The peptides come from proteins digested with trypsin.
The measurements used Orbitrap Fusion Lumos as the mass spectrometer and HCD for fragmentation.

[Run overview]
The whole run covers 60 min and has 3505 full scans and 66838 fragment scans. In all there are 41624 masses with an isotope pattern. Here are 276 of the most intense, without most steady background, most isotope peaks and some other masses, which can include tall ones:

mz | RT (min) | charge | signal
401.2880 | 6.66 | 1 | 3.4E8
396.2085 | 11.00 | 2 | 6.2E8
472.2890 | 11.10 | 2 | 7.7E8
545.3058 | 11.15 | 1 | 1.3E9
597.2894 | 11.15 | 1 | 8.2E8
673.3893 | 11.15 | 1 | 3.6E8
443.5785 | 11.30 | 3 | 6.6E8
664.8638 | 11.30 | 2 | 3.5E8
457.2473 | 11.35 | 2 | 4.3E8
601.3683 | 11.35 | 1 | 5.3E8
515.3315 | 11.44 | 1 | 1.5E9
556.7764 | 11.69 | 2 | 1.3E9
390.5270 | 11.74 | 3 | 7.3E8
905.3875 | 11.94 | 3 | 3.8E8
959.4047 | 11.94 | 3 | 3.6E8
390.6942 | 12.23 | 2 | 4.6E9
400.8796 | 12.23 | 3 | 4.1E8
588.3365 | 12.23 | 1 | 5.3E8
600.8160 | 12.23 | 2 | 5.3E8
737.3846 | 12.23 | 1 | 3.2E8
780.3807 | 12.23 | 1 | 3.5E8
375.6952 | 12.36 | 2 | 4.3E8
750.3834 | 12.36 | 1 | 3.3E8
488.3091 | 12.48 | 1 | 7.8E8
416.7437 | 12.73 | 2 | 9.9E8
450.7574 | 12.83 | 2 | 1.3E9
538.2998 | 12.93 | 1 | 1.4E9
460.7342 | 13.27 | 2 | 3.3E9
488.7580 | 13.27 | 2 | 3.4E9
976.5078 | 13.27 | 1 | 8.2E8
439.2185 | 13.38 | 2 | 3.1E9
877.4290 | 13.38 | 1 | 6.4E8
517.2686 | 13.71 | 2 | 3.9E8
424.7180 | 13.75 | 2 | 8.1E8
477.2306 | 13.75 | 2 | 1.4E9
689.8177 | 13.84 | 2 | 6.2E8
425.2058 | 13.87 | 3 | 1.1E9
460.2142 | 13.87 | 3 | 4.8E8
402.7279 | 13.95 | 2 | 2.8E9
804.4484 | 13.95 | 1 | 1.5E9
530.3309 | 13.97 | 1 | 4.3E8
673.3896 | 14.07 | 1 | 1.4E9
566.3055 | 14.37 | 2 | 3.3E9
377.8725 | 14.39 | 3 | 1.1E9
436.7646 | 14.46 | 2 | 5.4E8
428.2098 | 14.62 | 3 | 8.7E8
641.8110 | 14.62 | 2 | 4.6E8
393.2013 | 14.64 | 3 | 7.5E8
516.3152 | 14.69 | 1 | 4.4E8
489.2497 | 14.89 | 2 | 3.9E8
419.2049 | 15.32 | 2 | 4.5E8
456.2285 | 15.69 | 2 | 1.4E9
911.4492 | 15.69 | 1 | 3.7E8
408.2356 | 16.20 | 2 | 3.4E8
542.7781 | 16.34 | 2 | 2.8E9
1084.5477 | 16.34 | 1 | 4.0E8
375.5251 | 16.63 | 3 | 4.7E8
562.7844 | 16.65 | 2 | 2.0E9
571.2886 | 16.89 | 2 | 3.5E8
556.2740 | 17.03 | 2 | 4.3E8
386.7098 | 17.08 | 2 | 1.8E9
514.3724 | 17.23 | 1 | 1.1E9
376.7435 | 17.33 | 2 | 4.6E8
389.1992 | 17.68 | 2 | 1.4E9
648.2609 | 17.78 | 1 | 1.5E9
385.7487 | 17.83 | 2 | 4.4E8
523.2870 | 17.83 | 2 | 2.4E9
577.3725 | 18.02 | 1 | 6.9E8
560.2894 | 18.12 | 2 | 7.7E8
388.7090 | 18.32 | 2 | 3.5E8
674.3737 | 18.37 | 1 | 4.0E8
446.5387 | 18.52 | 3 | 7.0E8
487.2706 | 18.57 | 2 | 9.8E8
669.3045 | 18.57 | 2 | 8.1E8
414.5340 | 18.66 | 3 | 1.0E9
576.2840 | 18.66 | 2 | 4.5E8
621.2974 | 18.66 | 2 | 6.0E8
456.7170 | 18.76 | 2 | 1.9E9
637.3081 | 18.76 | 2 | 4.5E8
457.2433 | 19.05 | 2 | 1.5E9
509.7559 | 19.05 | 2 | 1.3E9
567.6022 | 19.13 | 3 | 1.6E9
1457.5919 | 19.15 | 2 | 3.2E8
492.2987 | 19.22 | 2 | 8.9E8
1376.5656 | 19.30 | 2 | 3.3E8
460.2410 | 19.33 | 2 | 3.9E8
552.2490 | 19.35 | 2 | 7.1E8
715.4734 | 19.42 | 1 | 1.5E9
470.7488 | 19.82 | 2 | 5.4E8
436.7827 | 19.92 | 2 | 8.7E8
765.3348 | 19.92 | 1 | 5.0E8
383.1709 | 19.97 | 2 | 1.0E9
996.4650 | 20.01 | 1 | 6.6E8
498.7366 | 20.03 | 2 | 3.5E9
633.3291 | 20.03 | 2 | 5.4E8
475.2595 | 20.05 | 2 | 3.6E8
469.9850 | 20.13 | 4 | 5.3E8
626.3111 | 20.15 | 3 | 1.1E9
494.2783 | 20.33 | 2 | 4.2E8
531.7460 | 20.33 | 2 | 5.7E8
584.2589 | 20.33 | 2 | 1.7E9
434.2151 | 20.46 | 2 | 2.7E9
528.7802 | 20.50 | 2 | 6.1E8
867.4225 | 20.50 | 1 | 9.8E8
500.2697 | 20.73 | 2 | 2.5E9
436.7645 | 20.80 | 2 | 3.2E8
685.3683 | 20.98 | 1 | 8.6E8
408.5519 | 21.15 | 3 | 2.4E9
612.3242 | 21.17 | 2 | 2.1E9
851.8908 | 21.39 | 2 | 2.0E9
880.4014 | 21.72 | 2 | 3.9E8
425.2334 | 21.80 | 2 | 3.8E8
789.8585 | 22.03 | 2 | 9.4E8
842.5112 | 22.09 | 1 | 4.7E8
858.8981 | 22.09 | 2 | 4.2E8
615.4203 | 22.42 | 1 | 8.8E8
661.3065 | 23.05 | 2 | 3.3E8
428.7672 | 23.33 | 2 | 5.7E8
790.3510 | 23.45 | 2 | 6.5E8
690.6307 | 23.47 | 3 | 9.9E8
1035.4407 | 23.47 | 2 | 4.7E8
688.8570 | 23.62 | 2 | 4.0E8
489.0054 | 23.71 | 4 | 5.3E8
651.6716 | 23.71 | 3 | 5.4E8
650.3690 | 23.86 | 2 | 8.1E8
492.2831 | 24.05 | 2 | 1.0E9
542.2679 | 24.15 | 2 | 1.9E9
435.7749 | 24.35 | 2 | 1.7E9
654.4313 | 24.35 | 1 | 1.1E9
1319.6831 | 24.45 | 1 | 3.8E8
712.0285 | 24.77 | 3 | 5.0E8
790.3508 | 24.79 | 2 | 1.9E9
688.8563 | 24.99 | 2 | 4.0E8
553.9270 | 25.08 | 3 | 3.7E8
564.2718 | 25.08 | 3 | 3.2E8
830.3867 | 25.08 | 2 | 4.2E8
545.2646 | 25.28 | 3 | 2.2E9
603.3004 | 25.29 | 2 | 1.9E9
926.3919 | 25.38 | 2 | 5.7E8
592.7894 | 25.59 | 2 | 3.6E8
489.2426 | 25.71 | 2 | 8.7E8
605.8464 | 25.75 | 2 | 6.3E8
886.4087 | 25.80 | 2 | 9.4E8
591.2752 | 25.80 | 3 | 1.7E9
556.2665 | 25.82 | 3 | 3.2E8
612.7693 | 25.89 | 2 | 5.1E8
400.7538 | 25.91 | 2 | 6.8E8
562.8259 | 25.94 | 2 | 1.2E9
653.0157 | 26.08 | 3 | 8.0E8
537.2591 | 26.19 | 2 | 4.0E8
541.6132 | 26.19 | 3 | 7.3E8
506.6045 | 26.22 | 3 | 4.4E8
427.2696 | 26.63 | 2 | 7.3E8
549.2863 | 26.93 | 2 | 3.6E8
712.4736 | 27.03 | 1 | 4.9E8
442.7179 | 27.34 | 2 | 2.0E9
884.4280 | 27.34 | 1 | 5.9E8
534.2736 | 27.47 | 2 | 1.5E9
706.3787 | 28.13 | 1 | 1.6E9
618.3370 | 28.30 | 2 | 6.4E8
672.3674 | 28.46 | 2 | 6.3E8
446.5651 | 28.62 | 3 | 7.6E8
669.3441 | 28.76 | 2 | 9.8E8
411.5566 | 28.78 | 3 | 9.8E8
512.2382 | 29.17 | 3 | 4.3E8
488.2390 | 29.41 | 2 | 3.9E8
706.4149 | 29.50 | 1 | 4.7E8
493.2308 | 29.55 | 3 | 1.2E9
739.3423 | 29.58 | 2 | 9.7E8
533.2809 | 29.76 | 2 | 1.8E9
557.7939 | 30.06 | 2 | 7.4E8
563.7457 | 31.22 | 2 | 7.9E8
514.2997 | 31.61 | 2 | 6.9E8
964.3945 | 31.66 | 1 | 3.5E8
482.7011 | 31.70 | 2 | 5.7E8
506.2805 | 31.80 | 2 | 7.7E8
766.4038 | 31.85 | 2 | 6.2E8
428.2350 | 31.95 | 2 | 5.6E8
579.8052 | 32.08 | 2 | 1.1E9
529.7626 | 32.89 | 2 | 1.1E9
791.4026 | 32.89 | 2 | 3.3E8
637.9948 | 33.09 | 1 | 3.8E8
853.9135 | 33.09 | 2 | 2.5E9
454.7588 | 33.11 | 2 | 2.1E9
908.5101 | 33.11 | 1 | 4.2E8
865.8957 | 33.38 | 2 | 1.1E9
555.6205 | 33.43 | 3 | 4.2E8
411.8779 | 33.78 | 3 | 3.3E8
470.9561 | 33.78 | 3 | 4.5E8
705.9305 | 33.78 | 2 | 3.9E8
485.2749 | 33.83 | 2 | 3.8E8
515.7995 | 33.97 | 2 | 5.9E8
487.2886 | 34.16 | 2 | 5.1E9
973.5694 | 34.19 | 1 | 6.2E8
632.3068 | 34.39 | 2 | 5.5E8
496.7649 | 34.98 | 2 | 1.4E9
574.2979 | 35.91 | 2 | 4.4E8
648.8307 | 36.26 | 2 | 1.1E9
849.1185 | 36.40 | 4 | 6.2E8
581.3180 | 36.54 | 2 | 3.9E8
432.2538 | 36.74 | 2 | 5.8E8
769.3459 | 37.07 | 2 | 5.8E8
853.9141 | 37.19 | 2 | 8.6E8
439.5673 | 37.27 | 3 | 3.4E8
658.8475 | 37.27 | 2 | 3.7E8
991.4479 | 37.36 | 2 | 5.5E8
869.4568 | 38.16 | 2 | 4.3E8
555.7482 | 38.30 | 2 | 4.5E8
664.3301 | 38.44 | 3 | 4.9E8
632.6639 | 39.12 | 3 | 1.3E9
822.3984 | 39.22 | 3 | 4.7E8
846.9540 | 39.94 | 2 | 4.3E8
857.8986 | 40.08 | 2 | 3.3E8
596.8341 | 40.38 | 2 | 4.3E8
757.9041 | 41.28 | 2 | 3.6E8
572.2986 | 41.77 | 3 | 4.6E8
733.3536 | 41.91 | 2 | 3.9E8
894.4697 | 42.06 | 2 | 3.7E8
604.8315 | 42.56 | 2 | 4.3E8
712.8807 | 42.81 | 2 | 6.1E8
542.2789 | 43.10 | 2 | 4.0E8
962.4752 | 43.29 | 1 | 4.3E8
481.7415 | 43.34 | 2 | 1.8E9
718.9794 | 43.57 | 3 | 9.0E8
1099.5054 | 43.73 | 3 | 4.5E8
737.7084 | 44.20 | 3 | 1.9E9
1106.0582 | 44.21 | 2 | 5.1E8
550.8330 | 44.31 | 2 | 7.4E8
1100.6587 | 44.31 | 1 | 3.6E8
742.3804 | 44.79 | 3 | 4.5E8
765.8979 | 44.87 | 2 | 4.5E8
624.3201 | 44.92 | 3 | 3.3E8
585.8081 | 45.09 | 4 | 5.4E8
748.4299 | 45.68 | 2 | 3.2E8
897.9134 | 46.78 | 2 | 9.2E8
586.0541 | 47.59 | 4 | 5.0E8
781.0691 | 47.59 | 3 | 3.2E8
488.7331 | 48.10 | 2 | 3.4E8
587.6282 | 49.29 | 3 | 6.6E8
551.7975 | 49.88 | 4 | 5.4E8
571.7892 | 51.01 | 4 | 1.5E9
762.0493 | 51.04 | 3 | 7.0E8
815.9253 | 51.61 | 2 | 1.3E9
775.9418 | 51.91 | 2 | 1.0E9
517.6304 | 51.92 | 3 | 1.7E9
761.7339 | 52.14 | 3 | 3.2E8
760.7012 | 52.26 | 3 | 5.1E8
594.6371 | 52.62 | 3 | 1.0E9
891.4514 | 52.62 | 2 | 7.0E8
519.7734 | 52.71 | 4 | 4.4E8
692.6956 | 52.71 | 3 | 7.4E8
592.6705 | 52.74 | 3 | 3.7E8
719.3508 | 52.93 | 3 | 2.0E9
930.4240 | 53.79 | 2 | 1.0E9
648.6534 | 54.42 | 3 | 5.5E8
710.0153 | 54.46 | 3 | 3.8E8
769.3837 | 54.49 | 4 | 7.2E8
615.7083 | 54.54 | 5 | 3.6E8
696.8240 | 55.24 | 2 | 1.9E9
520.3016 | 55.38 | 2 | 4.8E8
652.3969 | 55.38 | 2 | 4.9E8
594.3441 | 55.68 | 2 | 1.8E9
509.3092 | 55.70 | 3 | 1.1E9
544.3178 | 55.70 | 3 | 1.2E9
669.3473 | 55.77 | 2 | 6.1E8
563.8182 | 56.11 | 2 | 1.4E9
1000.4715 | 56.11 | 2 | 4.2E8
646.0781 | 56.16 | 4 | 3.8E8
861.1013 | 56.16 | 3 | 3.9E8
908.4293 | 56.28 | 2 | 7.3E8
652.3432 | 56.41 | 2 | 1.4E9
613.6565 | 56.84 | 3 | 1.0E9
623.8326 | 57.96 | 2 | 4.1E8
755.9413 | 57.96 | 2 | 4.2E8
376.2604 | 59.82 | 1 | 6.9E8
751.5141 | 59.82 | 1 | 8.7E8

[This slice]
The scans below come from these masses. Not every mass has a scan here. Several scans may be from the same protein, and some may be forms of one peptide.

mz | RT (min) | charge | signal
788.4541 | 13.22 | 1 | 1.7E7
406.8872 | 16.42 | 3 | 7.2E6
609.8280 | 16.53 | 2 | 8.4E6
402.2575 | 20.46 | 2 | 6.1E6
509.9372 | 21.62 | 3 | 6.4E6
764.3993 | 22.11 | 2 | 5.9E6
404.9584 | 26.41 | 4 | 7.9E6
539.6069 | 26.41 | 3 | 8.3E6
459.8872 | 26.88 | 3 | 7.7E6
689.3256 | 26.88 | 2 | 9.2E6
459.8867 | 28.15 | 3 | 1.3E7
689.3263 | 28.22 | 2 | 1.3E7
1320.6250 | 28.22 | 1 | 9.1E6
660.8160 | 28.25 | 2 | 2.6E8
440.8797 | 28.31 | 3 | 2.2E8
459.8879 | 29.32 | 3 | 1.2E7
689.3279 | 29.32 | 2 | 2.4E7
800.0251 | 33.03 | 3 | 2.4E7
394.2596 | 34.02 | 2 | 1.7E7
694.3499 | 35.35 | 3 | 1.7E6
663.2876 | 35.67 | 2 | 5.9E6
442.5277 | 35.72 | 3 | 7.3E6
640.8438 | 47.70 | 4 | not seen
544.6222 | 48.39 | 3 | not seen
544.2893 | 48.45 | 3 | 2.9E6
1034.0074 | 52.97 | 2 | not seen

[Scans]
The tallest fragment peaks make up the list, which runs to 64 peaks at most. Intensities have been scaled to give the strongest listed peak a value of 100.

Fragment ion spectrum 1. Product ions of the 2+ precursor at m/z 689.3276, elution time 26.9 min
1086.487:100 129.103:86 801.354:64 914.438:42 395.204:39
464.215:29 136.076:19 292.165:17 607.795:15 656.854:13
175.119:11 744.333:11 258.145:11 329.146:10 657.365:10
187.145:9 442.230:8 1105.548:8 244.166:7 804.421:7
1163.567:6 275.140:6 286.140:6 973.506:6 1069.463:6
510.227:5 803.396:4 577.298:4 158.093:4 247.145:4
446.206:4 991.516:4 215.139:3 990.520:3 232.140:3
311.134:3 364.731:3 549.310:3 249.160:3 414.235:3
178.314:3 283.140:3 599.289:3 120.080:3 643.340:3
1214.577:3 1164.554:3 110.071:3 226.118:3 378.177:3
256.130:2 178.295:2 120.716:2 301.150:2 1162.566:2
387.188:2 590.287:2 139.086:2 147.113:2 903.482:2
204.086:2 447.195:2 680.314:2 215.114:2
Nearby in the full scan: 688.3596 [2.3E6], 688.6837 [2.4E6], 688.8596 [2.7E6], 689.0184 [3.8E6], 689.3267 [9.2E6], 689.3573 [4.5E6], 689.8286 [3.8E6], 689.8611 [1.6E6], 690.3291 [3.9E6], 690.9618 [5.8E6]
Match: YKD[Carbamidomethyl]IGSFDYGR
How sure: 90%
Fragment assignments: 120.08: F immonium | 136.08: Y immonium | 158.09: y1-NH3 | 175.12: y1 | 215.11: y2-NH3 | 232.14: y2 | 258.15: int(IGS) | 275.14: b2-NH3 | 286.14: int(D[Carbamidomethyl]I) | 292.17: b2 | 301.15: int(KD[Carbamidomethyl]) | 378.18: y3-NH3 | 395.20: y3 | 414.24: int(KD[Carbamidomethyl]I) | 446.21: b3-H2O | 464.22: b3 | 510.23: y4 | 577.30: b4 | 607.80: y10 2+ | 744.33: y6 | 801.35: y7 | 914.44: y8 | 1069.46: y9-NH3 | 1086.49: y9 | 1214.58: y10

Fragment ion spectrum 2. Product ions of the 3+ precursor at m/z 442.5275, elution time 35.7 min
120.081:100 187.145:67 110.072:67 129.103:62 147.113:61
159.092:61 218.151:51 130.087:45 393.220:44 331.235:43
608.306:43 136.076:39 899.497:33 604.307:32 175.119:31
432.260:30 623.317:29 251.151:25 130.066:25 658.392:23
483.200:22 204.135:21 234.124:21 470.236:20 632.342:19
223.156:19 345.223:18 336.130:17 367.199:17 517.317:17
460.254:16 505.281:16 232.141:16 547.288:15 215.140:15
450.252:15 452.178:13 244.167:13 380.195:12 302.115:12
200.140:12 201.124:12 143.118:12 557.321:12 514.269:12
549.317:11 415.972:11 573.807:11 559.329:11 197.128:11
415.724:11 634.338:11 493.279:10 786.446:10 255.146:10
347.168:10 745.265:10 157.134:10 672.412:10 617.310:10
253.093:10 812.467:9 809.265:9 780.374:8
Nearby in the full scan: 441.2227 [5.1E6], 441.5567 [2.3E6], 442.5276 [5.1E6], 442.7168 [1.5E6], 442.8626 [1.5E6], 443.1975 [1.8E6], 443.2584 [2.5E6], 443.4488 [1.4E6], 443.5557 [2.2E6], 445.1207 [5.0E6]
Match: M[Oxidation]DHFM[Oxidation]DWLAK
How sure: 99%
Fragment assignments: 110.07: H immonium | 120.08: F immonium | 129.10: y1-H2O | 130.09: y1-NH3 | 147.11: y1 | 159.09: W immonium | 200.14: y2-H2O | 201.12: y2-NH3 | 218.15: y2 | 331.24: y3 | 336.13: b3-CH4SO | 483.20: b4-CH4SO | 517.32: y4 | 632.34: y5 | 745.27: b6-CH4SO | 809.27: b6

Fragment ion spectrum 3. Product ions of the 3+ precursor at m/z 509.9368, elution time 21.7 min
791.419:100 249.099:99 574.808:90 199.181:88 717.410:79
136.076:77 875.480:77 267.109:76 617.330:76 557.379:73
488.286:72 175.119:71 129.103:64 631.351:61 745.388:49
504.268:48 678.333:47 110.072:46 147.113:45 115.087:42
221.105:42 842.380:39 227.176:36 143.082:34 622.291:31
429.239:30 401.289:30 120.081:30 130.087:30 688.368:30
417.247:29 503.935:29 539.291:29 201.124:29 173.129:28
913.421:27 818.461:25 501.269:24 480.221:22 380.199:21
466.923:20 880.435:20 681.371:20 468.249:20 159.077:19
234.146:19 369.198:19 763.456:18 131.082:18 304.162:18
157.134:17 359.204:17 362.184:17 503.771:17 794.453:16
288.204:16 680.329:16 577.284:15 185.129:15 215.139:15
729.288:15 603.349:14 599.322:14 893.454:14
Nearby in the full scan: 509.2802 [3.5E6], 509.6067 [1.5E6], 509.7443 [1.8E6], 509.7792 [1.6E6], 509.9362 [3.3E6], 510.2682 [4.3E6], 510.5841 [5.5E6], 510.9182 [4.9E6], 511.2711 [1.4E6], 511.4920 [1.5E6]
Match: EHIAALGRPDFSSK
How sure: 99%
Fragment assignments: 110.07: H immonium | 120.08: F immonium | 129.10: y1-H2O | 130.09: y1-NH3 | 147.11: y1 | 234.15: y2 | 249.10: b2-H2O | 267.11: b2 | 362.18: b3-H2O | 380.20: b3 | 466.92: y13 3+ | 468.25: y4 | 503.77: y9 2+ | 503.94: precursor-H2O 3+ | 504.27: precursor-NH3 3+ | 539.29: y10 2+ | 574.81: y11 2+ | 631.35: y12 2+ | 680.33: y6 | 893.45: y8

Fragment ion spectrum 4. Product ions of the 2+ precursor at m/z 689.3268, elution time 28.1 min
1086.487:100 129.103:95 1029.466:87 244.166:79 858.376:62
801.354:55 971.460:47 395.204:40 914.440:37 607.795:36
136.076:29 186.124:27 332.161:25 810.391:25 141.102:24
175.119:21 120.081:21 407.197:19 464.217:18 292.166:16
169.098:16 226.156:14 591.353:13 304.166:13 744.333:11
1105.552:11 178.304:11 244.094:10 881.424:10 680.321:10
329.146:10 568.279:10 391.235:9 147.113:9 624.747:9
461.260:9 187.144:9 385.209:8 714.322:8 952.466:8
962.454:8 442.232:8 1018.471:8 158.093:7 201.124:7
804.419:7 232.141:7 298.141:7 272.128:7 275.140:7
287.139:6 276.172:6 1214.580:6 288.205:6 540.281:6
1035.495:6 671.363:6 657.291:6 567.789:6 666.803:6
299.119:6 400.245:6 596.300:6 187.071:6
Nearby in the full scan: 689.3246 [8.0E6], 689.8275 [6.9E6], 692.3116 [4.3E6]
Match: YKDIGSFD[Carbamidomethyl]YGR
How sure: 40%
Other contenders: YKD[Carbamidomethyl]IGSFDYGR, probability 30%
Localization is not certain.
Fragment assignments for the leading candidate: 120.08: F immonium | 136.08: Y immonium | 158.09: y1-NH3 | 175.12: y1 | 232.14: y2 | 275.14: b2-NH3 | 292.17: b2 | 395.20: y3 | 407.20: b3 | 607.80: y10 2+ | 680.32: precursor-H2O 2+ | 714.32: y5 | 801.35: y6 | 858.38: y7 | 971.46: y8 | 1086.49: y9 | 1214.58: y10

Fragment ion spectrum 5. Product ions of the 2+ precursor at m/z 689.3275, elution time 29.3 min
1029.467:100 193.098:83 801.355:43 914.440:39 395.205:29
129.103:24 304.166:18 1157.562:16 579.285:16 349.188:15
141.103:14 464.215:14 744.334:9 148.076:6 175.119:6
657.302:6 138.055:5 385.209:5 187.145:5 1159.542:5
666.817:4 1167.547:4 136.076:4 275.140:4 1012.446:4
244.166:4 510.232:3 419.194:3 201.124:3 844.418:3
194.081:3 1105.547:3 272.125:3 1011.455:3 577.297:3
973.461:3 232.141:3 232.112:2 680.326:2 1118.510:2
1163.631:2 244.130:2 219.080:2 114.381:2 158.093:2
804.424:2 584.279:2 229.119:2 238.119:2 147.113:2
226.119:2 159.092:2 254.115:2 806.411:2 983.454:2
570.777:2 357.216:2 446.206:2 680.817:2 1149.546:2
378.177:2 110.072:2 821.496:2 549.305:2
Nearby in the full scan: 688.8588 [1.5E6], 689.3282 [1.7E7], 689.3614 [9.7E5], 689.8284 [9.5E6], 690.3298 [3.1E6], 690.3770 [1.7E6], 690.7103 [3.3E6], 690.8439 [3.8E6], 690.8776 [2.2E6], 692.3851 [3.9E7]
The same precursor as scan 1, but 2 min later. A modification may sit on another residue here, which would move the fragments between the two sites. The peaks in common include that scan's b4, y1, y2, y3, y4, y6, y7 and y8.
Match: [Carbamidomethyl]-YKDIGSFDYGR
How sure: 85%
Fragment assignments: 136.08: Y immonium | 158.09: y1-NH3 | 175.12: y1 | 193.10: a1 | 201.12: int(DI-CO) | 229.12: int(DI) | 232.14: y2 | 244.13: int(KD) | 349.19: b2 | 357.22: int(KDI) | 378.18: y3-NH3 | 395.21: y3 | 446.21: b3-H2O | 464.22: b3 | 510.23: y4 | 549.31: a4 | 570.78: y10-NH3 2+ | 577.30: b4 | 579.29: y10 2+ | 657.30: y5 | 680.33: precursor-H2O 2+ | 680.82: precursor-NH3 2+ | 744.33: y6 | 801.36: y7 | 914.44: y8 | 983.45: b8 | 1011.46: y9-H2O | 1012.45: y9-NH3 | 1029.47: y9 | 1157.56: y10

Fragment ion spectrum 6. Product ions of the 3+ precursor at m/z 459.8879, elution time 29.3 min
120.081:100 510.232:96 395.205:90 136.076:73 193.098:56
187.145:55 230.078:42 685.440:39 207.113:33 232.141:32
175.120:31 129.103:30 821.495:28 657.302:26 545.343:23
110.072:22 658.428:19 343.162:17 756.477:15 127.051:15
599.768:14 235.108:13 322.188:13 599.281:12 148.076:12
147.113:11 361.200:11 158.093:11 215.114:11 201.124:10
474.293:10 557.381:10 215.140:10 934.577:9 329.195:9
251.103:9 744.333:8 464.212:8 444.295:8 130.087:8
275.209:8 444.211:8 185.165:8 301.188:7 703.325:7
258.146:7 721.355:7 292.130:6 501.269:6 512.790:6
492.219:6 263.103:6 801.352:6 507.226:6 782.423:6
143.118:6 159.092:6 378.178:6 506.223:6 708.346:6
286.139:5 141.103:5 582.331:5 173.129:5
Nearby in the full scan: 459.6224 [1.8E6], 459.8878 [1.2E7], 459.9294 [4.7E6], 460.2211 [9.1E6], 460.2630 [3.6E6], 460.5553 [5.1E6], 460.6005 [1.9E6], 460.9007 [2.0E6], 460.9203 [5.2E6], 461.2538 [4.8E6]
Match: [Carbamidomethyl]-YKDIGSFDYGR
How sure: 50%
Other contenders: YKD[Carbamidomethyl]IGSFDYGR, probability 20%; YK[Carbamidomethyl]DIGSFDYGR, probability 5%
Localization is not certain.
Fragment assignments for the leading candidate: 120.08: F immonium | 136.08: Y immonium | 158.09: y1-NH3 | 175.12: y1 | 193.10: a1 | 207.11: int(SF-CO) | 215.11: y2-NH3 | 232.14: y2 | 235.11: int(SF) | 258.15: int(IGS) | 263.10: int(FD) | 286.14: int(DIG) | 292.13: int(GSF) | 378.18: y3-NH3 | 395.21: y3 | 464.21: b3 | 492.22: y4-H2O | 510.23: y4 | 657.30: y5 | 721.36: b6 | 744.33: y6 | 801.35: y7

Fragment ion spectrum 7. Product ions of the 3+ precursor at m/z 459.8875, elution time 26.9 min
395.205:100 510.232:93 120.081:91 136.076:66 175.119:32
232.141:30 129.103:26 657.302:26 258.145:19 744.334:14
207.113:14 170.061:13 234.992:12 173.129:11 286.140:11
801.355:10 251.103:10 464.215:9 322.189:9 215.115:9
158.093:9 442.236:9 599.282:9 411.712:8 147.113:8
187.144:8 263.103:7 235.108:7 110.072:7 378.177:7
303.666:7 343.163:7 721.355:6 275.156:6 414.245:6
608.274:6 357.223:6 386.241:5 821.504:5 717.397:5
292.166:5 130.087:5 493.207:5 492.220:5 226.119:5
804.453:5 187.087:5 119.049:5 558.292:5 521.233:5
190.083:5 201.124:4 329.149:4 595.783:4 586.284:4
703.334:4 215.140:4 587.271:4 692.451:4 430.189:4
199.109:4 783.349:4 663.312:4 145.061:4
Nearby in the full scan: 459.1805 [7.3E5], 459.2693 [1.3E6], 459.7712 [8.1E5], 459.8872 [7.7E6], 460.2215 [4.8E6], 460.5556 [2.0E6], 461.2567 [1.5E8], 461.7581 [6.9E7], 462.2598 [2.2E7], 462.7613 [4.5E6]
The same neutral mass as scan 1, in a different charge state and at about the same time. Shared peaks include scan 1's b2, b3, y1, y2, y3, y4, y6 and y7.
Match: YKD[Carbamidomethyl]IGSFDYGR
How sure: 55%
Other contenders: [Carbamidomethyl]-YKDIGSFDYGR, probability 35%
Localization is not certain.
Fragment assignments for the leading candidate: 120.08: F immonium | 136.08: Y immonium | 145.06: int(GS) | 158.09: y1-NH3 | 175.12: y1 | 207.11: int(SF-CO) | 215.12: y2-NH3 | 232.14: y2 | 235.11: int(SF) | 258.15: int(IGS) | 263.10: int(FD) | 286.14: int(D[Carbamidomethyl]I) | 292.17: b2 | 343.16: int(D[Carbamidomethyl]IG) | 378.18: y3-NH3 | 395.21: y3 | 464.22: b3 | 492.22: y4-H2O | 493.21: y4-NH3 | 510.23: y4 | 599.28: y10-NH3 2+ | 657.30: y5 | 721.36: b6 | 744.33: y6 | 783.35: y7-H2O | 801.36: y7

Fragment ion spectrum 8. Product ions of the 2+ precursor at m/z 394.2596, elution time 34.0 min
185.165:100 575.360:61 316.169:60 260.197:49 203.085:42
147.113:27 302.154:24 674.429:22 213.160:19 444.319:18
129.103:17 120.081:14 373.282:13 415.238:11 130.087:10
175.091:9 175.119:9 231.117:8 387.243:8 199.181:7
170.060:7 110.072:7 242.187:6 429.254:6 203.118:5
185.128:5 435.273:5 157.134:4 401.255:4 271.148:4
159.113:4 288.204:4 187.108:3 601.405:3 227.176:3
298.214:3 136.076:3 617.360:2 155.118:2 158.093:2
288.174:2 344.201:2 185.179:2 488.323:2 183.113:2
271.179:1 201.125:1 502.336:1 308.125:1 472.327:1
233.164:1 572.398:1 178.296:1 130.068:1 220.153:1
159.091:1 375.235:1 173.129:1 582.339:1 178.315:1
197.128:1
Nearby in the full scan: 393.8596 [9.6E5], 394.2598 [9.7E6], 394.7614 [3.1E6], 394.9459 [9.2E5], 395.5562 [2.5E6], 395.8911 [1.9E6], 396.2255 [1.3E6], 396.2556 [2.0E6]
Match: LVMAIIK
How sure: 98%
Fragment assignments: 129.10: y1-H2O | 130.09: y1-NH3 | 147.11: y1 | 157.13: int(AI-CO) | 175.09: int(MA-CO) | 185.13: int(AI) | 185.17: a2 | 199.18: int(II-CO) | 203.09: int(MA) | 213.16: b2 | 227.18: int(II) | 231.12: int(VM) | 242.19: y2-H2O | 260.20: y2 | 298.21: int(AII) | 302.15: int(VMA) | 316.17: int(MAI) | 344.20: b3 | 373.28: y3 | 387.24: a4 | 415.24: b4 | 429.25: int(MAII) | 444.32: y4 | 575.36: y5 | 674.43: y6

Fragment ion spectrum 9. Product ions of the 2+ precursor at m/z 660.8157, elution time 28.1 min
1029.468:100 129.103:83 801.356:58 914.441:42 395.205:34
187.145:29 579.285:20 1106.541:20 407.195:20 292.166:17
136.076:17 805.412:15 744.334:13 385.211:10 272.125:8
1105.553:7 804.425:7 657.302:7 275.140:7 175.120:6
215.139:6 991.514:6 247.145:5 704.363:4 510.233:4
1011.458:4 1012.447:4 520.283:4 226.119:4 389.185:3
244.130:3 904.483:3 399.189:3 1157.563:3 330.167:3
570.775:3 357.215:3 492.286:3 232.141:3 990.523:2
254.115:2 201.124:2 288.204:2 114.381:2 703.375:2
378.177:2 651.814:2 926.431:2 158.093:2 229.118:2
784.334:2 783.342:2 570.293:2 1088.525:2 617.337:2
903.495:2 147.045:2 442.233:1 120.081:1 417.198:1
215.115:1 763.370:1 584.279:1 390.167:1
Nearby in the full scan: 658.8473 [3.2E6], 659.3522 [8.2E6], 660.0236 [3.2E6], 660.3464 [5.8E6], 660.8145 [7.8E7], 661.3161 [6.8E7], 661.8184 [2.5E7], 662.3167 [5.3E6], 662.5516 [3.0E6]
Compared with scan 5, the neutral mass is about 57.02 Da lighter. Shared peaks include that scan's y4, y5, y6, y7, y8, y9, y10 and y10 2+. Shifted by that mass: that scan's b2 to 292.17, b3 to 407.20, b4 to 520.28, b8 to 926.43.
Match: YKDIGSFDYGR
How sure: 99%
Fragment assignments: 120.08: F immonium | 136.08: Y immonium | 158.09: y1-NH3 | 175.12: y1 | 201.12: int(DI-CO) | 215.12: y2-NH3 | 229.12: int(DI) | 232.14: y2 | 244.13: int(KD) | 275.14: b2-NH3 | 292.17: b2 | 357.22: int(KDI) | 378.18: y3-NH3 | 389.19: b3-H2O | 390.17: b3-NH3 | 395.21: y3 | 407.20: b3 | 492.29: a4 | 510.23: y4 | 520.28: b4 | 570.78: y10-NH3 2+ | 579.29: y10 2+ | 651.81: precursor-H2O 2+ | 657.30: y5 | 744.33: y6 | 783.34: y7-H2O | 784.33: y7-NH3 | 801.36: y7 | 914.44: y8 | 926.43: b8 | 1011.46: y9-H2O | 1012.45: y9-NH3 | 1029.47: y9 | 1157.56: y10

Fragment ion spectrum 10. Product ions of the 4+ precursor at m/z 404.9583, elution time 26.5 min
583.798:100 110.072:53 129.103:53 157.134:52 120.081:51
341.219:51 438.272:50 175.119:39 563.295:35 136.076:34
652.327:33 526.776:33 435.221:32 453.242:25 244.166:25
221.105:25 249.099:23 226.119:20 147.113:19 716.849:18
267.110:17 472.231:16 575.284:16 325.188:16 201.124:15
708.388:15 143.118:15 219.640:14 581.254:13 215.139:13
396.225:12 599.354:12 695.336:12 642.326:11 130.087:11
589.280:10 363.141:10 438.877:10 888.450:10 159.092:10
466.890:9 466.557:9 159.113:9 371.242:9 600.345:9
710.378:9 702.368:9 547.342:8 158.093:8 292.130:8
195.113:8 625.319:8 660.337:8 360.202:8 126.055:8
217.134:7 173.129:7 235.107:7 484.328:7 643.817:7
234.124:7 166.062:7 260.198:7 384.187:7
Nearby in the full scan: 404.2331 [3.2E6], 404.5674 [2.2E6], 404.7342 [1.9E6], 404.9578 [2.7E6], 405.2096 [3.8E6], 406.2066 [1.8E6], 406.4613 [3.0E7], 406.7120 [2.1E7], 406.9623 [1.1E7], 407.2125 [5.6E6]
Match: AIEHNFWRPQYR
How sure: 99%
Fragment assignments: 110.07: H immonium | 120.08: F immonium | 136.08: Y immonium | 157.13: a2 | 158.09: y1-NH3 | 159.09: W immonium | 175.12: y1 | 226.12: b4 2+ | 249.10: int(EH-H2O) | 267.11: int(EH) | 292.13: int(QY) | 360.20: y5 2+ | 435.22: y9 3+ | 453.24: y6 2+ | 526.78: y7 2+ | 563.30: y4 | 575.28: y8-NH3 2+ | 583.80: y8 2+ | 643.82: y9-NH3 2+ | 652.33: y9 2+ | 702.37: y5-NH3 | 716.85: y10 2+ | 888.45: y6-NH3

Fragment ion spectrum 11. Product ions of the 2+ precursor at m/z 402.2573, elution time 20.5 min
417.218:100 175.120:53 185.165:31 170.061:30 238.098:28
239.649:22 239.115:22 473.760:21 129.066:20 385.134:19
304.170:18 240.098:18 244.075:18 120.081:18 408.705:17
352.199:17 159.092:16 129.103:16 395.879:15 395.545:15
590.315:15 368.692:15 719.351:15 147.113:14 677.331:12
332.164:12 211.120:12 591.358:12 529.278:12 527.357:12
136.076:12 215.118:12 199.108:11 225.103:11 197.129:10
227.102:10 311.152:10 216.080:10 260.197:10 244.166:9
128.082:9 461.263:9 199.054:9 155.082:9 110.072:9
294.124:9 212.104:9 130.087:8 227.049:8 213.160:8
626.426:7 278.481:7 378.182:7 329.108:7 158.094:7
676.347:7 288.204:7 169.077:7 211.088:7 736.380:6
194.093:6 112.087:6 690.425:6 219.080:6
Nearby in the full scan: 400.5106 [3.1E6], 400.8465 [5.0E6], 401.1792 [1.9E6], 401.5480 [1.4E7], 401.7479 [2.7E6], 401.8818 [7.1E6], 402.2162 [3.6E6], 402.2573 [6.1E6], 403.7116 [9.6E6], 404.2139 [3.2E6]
Compared with scan 8, the neutral mass is about 16.00 Da heavier. The peaks in common include that scan's b2, y1 and y2. Shifted by that mass: scan 8's y5 to 591.36, y6 to 690.43.
Match: LVM[Oxidation]AIIK
How sure: 90%
Fragment assignments: 129.10: y1-H2O | 130.09: y1-NH3 | 147.11: y1 | 185.17: a2 | 213.16: b2 | 260.20: y2 | 527.36: y5-CH4SO | 591.36: y5 | 626.43: y6-CH4SO | 690.43: y6

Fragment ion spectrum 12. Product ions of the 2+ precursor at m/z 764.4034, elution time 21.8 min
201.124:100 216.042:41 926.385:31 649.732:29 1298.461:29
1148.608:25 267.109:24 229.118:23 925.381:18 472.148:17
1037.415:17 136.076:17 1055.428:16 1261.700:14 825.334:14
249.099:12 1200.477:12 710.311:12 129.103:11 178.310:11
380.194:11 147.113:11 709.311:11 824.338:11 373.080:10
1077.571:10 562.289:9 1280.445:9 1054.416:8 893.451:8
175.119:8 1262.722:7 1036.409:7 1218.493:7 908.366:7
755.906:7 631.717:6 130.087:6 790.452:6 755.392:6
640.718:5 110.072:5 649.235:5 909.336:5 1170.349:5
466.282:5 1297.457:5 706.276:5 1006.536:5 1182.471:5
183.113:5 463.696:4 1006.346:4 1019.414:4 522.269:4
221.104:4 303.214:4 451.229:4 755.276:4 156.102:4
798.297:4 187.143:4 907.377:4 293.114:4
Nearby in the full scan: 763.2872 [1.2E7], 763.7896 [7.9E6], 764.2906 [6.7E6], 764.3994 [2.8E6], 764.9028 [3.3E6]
Same neutral mass as scan 3, at another charge and at about the same time. Shared peaks include scan 3's b2, b3, y1 and y8.
Match: EHIAALGRPDFSSK
How sure: 90%
Fragment assignments: 110.07: H immonium | 129.10: y1-H2O | 130.09: y1-NH3 | 147.11: y1 | 249.10: b2-H2O | 267.11: b2 | 380.19: b3 | 451.23: b4 | 522.27: b5 | 755.39: precursor-H2O 2+ | 893.45: y8 | 1006.54: y9 | 1077.57: y10 | 1148.61: y11 | 1261.70: y12

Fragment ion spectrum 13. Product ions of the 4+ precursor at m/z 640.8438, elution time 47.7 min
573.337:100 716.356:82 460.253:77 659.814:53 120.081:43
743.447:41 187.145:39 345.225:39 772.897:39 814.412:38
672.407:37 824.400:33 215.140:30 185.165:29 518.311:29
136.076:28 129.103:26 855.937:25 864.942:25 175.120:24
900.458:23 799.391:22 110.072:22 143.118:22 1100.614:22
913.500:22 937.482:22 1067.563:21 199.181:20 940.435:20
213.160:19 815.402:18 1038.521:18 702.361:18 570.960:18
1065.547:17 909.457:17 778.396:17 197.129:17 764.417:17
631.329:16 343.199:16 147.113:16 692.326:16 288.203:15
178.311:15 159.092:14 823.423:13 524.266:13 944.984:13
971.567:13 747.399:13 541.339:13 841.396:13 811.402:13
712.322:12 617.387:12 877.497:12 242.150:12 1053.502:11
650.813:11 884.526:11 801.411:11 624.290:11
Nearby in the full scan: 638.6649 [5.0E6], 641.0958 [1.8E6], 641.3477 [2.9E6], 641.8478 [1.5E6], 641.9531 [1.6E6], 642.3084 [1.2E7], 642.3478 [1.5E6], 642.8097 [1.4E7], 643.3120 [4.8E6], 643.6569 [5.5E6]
Match: IPVFHDDQHGTAIITTAAVLN[Deamidated]GLR
How sure: 98%
Fragment assignments: 110.07: H immonium | 120.08: F immonium | 175.12: y1 | 185.17: int(VL-CO) | 187.15: int(IT-CO) | 197.13: int(PV) | 213.16: int(VL) | 215.14: int(IT) | 242.15: int(AAV) | 288.20: y2 | 343.20: int(GTAI) | 345.23: y3 | 460.25: y4 | 573.34: y5 | 624.29: b11 2+ | 650.81: b12-H2O 2+ | 659.81: b12 2+ | 672.41: y6 | 716.36: b13 2+ | 743.45: y7 | 772.90: b14 2+ | 814.41: b15-H2O 2+ | 823.42: b15 2+ | 824.40: b7 | 864.94: b16-H2O 2+ | 900.46: b17-H2O 2+ | 909.46: b17 2+ | 944.98: b18 2+

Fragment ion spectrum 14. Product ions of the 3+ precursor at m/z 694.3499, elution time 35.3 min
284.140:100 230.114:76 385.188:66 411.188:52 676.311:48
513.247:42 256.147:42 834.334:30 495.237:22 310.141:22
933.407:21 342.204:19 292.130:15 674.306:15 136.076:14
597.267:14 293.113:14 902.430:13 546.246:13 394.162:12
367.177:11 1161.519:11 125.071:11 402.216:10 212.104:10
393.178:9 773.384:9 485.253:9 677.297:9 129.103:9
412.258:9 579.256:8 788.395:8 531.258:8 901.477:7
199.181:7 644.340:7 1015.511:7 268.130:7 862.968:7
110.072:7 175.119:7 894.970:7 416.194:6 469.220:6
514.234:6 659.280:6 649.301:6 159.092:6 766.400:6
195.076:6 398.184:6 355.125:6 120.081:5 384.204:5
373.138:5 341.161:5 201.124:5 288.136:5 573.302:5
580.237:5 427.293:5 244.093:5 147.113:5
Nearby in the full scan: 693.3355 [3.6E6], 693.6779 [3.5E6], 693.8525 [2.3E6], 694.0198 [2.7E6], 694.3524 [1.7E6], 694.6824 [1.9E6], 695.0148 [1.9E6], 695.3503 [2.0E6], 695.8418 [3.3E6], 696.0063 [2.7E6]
Match: unassigned

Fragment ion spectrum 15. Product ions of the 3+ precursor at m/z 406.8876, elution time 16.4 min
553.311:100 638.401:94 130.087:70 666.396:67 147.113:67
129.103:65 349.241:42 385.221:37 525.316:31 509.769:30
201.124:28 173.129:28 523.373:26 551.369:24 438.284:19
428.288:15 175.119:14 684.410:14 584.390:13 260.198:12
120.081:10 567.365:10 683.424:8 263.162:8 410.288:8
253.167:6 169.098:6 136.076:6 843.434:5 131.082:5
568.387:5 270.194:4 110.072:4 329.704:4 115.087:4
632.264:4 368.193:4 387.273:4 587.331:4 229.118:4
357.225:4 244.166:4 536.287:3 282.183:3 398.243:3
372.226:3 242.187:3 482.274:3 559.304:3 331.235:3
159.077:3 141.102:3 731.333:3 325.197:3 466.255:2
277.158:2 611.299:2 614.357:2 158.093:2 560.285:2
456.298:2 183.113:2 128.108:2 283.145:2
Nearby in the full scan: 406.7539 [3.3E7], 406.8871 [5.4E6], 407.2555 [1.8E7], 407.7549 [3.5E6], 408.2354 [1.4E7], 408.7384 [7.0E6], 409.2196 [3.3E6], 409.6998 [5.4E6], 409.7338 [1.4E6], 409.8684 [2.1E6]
Match: TVSASDRDVLR
How sure: 90%
Fragment assignments: 158.09: y1-NH3 | 173.13: a2 | 175.12: y1 | 183.11: b2-H2O | 201.12: b2 | 270.19: y2-H2O | 329.70: y5 2+ | 387.27: y3 | 466.26: y8 2+ | 509.77: y9 2+ | 559.30: y10 2+ | 843.43: y7-NH3
Probably mixed in: DLRPALK (2+), giving 147.11: y1 | 229.12: b2 | 260.20: y2 | 331.24: y3 | 385.22: b3 | 428.29: y4 | 482.27: b4 | 553.31: b5 | 584.39: y5 | 666.40: b6

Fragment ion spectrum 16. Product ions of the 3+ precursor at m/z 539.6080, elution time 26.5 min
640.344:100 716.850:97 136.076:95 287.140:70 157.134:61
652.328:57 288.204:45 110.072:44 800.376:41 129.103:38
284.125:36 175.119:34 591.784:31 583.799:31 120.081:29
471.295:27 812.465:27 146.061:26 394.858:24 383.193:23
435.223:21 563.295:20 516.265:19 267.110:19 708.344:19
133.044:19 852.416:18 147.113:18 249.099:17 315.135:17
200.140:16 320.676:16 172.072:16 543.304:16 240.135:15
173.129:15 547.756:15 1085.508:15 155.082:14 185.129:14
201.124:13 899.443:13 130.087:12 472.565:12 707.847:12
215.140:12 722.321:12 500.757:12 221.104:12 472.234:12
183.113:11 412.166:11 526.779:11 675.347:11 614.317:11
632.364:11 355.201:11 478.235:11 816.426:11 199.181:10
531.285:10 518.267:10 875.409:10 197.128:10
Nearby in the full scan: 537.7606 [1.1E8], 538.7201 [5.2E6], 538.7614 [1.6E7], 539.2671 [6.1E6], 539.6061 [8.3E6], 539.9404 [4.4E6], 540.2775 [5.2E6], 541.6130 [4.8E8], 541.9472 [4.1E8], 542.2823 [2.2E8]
Same neutral mass as scan 10, in a different charge state and at about the same time. The peaks in common include that scan's y1, y4, y7 2+, y8 2+, y9 2+, y9 3+ and y10 2+.
Match: AIEHNFWRPQYR
How sure: 99%
Fragment assignments: 110.07: H immonium | 120.08: F immonium | 136.08: Y immonium | 157.13: a2 | 175.12: y1 | 185.13: b2 | 435.22: y9 3+ | 478.24: y10 3+ | 518.27: y7-NH3 2+ | 526.78: y7 2+ | 563.30: y4 | 583.80: y8 2+ | 652.33: y9 2+ | 707.85: y10-H2O 2+ | 708.34: y10-H2O 2+ isotope | 716.85: y10 2+

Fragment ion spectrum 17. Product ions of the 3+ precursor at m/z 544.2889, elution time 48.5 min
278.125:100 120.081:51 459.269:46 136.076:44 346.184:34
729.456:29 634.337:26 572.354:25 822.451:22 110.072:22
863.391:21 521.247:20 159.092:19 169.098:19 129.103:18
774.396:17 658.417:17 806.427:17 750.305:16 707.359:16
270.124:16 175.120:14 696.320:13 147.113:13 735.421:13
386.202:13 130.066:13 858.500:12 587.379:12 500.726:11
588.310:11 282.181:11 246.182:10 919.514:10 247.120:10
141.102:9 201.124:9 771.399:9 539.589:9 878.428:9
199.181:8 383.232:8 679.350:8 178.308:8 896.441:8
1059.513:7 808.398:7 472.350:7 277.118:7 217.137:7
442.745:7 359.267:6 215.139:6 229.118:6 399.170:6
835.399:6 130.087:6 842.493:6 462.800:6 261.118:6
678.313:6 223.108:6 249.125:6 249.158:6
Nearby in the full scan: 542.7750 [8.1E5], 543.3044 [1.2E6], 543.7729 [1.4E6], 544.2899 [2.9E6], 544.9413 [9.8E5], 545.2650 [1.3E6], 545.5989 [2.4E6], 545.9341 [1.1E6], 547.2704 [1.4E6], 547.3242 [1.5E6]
Match: SKTDTYISYLIGNR
How sure: 99%
Fragment assignments: 136.08: Y immonium | 159.09: b3 2+ | 175.12: y1 | 346.18: y3 | 459.27: y4 | 521.25: b9-H2O 2+ | 572.35: y5 | 634.34: b11-H2O 2+ | 678.31: b6-H2O | 696.32: b6 | 735.42: y6 | 822.45: y7 | 878.43: b8-H2O | 896.44: b8 | 1059.51: b9

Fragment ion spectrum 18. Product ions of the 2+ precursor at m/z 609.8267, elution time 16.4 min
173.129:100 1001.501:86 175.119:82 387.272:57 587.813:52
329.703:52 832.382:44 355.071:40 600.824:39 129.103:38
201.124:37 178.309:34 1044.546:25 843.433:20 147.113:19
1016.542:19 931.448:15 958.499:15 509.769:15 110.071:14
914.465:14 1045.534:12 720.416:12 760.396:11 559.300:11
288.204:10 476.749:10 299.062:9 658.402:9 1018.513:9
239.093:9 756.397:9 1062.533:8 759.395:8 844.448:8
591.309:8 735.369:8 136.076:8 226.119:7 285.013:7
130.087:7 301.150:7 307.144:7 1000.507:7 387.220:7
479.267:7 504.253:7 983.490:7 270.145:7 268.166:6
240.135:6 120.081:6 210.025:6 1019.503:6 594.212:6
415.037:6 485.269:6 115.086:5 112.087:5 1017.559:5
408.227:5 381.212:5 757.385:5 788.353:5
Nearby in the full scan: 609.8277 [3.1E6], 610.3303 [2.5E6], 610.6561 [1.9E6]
The same neutral mass as scan 15, at another charge and at about the same time. Shared peaks include that scan's b2, y1, y3, y5 2+, y9 2+ and y10 2+.
Match: TVSASDRDVLR
How sure: 99%
Fragment assignments: 112.09: R-NH3 immonium | 173.13: a2 | 175.12: y1 | 201.12: b2 | 270.15: b3-H2O | 288.20: y2 | 329.70: y5 2+ | 387.22: y6 2+ | 387.27: y3 | 485.27: y4-NH3 | 509.77: y9 2+ | 559.30: y10 2+ | 600.82: precursor-H2O 2+ | 658.40: y5 | 756.40: y6-NH3 | 832.38: b8 | 843.43: y7-NH3 | 914.47: y8-NH3 | 931.45: b9 | 1001.50: y9-NH3 | 1016.54: a10 | 1044.55: b10

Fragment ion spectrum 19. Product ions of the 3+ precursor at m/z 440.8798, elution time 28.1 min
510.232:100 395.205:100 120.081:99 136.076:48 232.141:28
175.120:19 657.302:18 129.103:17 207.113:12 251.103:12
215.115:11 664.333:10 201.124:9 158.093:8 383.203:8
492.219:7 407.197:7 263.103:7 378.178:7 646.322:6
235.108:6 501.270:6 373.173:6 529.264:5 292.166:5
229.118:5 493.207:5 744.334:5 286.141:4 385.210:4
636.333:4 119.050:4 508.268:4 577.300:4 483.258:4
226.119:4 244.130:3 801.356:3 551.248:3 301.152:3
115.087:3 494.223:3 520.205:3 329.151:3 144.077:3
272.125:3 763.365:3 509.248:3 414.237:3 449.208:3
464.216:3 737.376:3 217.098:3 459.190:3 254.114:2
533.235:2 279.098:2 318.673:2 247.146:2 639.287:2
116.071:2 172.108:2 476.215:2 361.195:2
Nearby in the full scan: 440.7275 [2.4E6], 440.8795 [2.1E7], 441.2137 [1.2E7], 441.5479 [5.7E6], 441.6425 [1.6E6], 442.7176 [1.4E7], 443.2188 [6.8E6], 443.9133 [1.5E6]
Same neutral mass as scan 9, at another charge and at about the same time. Shared peaks include that scan's b3, y1, y2, y3, y4, y5, y6 and y7.
Match: YKDIGSFDYGR
How sure: 98%
Fragment assignments: 120.08: F immonium | 136.08: Y immonium | 158.09: y1-NH3 | 175.12: y1 | 201.12: int(DI-CO) | 207.11: int(SF-CO) | 215.12: y2-NH3 | 217.10: int(SF-H2O) | 229.12: int(DI) | 232.14: y2 | 235.11: int(SF) | 244.13: int(KD) | 251.10: int(DY-CO) | 263.10: int(FD) | 279.10: int(DY) | 286.14: int(DIG) | 292.17: b2 | 329.15: y5 2+ | 373.17: int(DIGS) | 378.18: y3-NH3 | 395.21: y3 | 407.20: b3 | 414.24: int(KDIG) | 449.21: y8-NH3 2+ | 492.22: y4-H2O | 493.21: y4-NH3 | 510.23: y4 | 577.30: b5 | 636.33: a6 | 639.29: y5-H2O | 646.32: b6-H2O | 657.30: y5 | 664.33: b6 | 744.33: y6 | 801.36: y7

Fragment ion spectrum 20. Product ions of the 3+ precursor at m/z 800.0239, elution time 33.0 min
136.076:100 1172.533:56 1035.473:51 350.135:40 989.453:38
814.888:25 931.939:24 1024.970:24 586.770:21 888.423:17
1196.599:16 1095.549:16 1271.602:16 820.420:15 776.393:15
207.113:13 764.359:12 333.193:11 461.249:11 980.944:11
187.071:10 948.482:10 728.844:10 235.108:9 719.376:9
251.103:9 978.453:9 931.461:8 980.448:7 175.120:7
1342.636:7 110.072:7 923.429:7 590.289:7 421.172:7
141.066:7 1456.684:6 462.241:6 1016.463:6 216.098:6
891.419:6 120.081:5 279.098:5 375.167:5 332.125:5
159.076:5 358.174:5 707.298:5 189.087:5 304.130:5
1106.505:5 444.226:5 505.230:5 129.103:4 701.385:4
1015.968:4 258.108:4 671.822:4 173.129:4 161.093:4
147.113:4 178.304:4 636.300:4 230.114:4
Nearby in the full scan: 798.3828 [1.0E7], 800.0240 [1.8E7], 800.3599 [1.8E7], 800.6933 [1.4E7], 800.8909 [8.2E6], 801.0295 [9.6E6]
Match: no peptide assigned

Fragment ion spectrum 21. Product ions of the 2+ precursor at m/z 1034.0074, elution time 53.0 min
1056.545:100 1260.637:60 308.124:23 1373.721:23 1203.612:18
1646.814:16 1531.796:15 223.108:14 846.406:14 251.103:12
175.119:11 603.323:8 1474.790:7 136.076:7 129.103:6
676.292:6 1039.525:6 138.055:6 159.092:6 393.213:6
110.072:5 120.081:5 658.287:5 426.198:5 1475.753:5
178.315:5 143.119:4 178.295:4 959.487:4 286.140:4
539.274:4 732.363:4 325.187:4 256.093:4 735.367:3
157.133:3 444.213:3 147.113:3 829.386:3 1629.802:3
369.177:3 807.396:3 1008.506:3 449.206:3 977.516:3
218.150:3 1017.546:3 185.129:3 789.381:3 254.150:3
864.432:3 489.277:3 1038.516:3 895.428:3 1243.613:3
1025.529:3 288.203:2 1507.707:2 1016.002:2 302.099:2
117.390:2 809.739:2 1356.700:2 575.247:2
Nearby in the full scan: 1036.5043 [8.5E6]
Match: SYGIDGTLGFPINENNSLR
How sure: 90%
Fragment assignments: 120.08: F immonium | 136.08: Y immonium | 175.12: y1 | 223.11: a2 | 251.10: b2 | 286.14: int(GID) | 288.20: y2 | 308.12: b3 | 325.19: int(PIN) | 449.21: int(YGID) | 489.28: y4 | 575.25: b6-H2O | 603.32: y5 | 676.29: b7-H2O | 732.36: y6 | 789.38: b8-H2O | 807.40: b8 | 829.39: y7-NH3 | 846.41: y7 | 959.49: y8 | 1039.53: y9-NH3 | 1056.55: y9 | 1203.61: y10 | 1243.61: y11-NH3 | 1260.64: y11 | 1356.70: y12-NH3 | 1373.72: y12 | 1531.80: y14 | 1629.80: y15-NH3 | 1646.81: y15

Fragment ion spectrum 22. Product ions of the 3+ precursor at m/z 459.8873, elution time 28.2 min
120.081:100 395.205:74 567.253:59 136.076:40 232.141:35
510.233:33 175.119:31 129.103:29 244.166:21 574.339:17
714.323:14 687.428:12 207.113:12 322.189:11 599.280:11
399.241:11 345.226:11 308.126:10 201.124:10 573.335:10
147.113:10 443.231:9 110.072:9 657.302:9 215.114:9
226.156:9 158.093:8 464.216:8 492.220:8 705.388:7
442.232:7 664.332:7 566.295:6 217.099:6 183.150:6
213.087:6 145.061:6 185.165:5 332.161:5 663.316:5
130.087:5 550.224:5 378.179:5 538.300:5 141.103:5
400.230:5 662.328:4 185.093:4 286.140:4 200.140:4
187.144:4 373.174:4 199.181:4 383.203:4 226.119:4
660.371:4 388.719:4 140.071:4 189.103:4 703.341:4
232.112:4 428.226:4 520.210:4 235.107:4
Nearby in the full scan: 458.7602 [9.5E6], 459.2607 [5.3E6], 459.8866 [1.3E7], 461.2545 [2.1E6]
Match: [Carbamidomethyl]-YKDIGSFDYGR
How sure: 50%
Other contenders: YKDIGSFD[Carbamidomethyl]YGR, probability 10%; YKD[Carbamidomethyl]IGSFDYGR, probability 10%; YK[Carbamidomethyl]DIGSFDYGR, probability 5%
Localization is not certain.
Fragment assignments for the leading candidate: 120.08: F immonium | 136.08: Y immonium | 145.06: int(GS) | 158.09: y1-NH3 | 175.12: y1 | 207.11: int(SF-CO) | 215.11: y2-NH3 | 217.10: int(SF-H2O) | 232.14: y2 | 235.11: int(SF) | 286.14: int(DIG) | 332.16: b2-NH3 | 373.17: int(DIGS) | 378.18: y3-NH3 | 395.21: y3 | 464.22: b3 | 492.22: y4-H2O | 510.23: y4 | 657.30: y5 | 703.34: b6-H2O

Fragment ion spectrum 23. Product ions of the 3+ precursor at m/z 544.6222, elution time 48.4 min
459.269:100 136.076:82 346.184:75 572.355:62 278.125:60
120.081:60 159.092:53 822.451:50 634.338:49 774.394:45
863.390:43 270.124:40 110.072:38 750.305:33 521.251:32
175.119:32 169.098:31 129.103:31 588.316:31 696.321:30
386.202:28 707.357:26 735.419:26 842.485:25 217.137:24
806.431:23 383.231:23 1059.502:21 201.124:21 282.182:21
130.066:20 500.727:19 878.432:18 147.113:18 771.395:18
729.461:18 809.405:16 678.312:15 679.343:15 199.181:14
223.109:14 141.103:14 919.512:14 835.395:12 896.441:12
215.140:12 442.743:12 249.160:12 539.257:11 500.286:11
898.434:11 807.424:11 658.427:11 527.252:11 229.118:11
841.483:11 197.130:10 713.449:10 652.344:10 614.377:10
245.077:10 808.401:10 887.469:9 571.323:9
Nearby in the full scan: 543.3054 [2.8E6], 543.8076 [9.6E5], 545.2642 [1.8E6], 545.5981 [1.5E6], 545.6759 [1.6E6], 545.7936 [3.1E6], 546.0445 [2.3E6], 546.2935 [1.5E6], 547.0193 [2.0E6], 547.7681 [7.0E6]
Match: SKTDTYISYLIGNR at M+1
How sure: 99%
Fragment assignments: 136.08: Y immonium | 159.09: b3 2+ | 175.12: y1 | 201.12: int(IS) | 346.18: y3 | 459.27: y4 | 521.25: b9-H2O 2+ | 527.25: int(YISY) | 572.36: y5 | 634.34: b11-H2O 2+ | 678.31: b6-H2O | 696.32: b6 | 735.42: y6 | 809.41: b7 | 822.45: y7 | 878.43: b8-H2O | 896.44: b8 | 1059.50: b9

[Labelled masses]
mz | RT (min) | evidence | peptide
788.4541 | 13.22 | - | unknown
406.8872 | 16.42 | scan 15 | TVSASDRDVLR
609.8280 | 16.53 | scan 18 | TVSASDRDVLR
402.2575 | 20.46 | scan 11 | LVM[Oxidation]AIIK
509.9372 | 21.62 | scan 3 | EHIAALGRPDFSSK
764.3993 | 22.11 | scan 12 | EHIAALGRPDFSSK
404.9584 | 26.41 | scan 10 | AIEHNFWRPQYR
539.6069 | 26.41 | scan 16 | AIEHNFWRPQYR
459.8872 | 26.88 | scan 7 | YKD[Carbamidomethyl]IGSFDYGR (site uncertain)
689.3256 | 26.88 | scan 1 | YKD[Carbamidomethyl]IGSFDYGR
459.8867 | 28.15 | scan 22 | [Carbamidomethyl]-YKDIGSFDYGR (only a guess)
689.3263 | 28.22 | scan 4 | YKDIGSFD[Carbamidomethyl]YGR (only a guess)
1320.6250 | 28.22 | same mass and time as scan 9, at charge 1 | YKDIGSFDYGR
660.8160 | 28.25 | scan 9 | YKDIGSFDYGR
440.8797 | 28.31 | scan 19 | YKDIGSFDYGR
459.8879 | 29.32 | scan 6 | [Carbamidomethyl]-YKDIGSFDYGR (only a guess)
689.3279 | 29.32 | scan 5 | [Carbamidomethyl]-YKDIGSFDYGR
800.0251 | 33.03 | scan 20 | unknown
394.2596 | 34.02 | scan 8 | LVMAIIK
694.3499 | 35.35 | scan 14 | unknown
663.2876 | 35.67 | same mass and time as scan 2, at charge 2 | M[Oxidation]DHFM[Oxidation]DWLAK
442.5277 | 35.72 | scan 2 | M[Oxidation]DHFM[Oxidation]DWLAK
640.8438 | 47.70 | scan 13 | IPVFHDDQHGTAIITTAAVLN[Deamidated]GLR
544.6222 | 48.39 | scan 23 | SKTDTYISYLIGNR at M+1
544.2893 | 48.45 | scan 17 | SKTDTYISYLIGNR
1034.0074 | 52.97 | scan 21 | SYGIDGTLGFPINENNSLR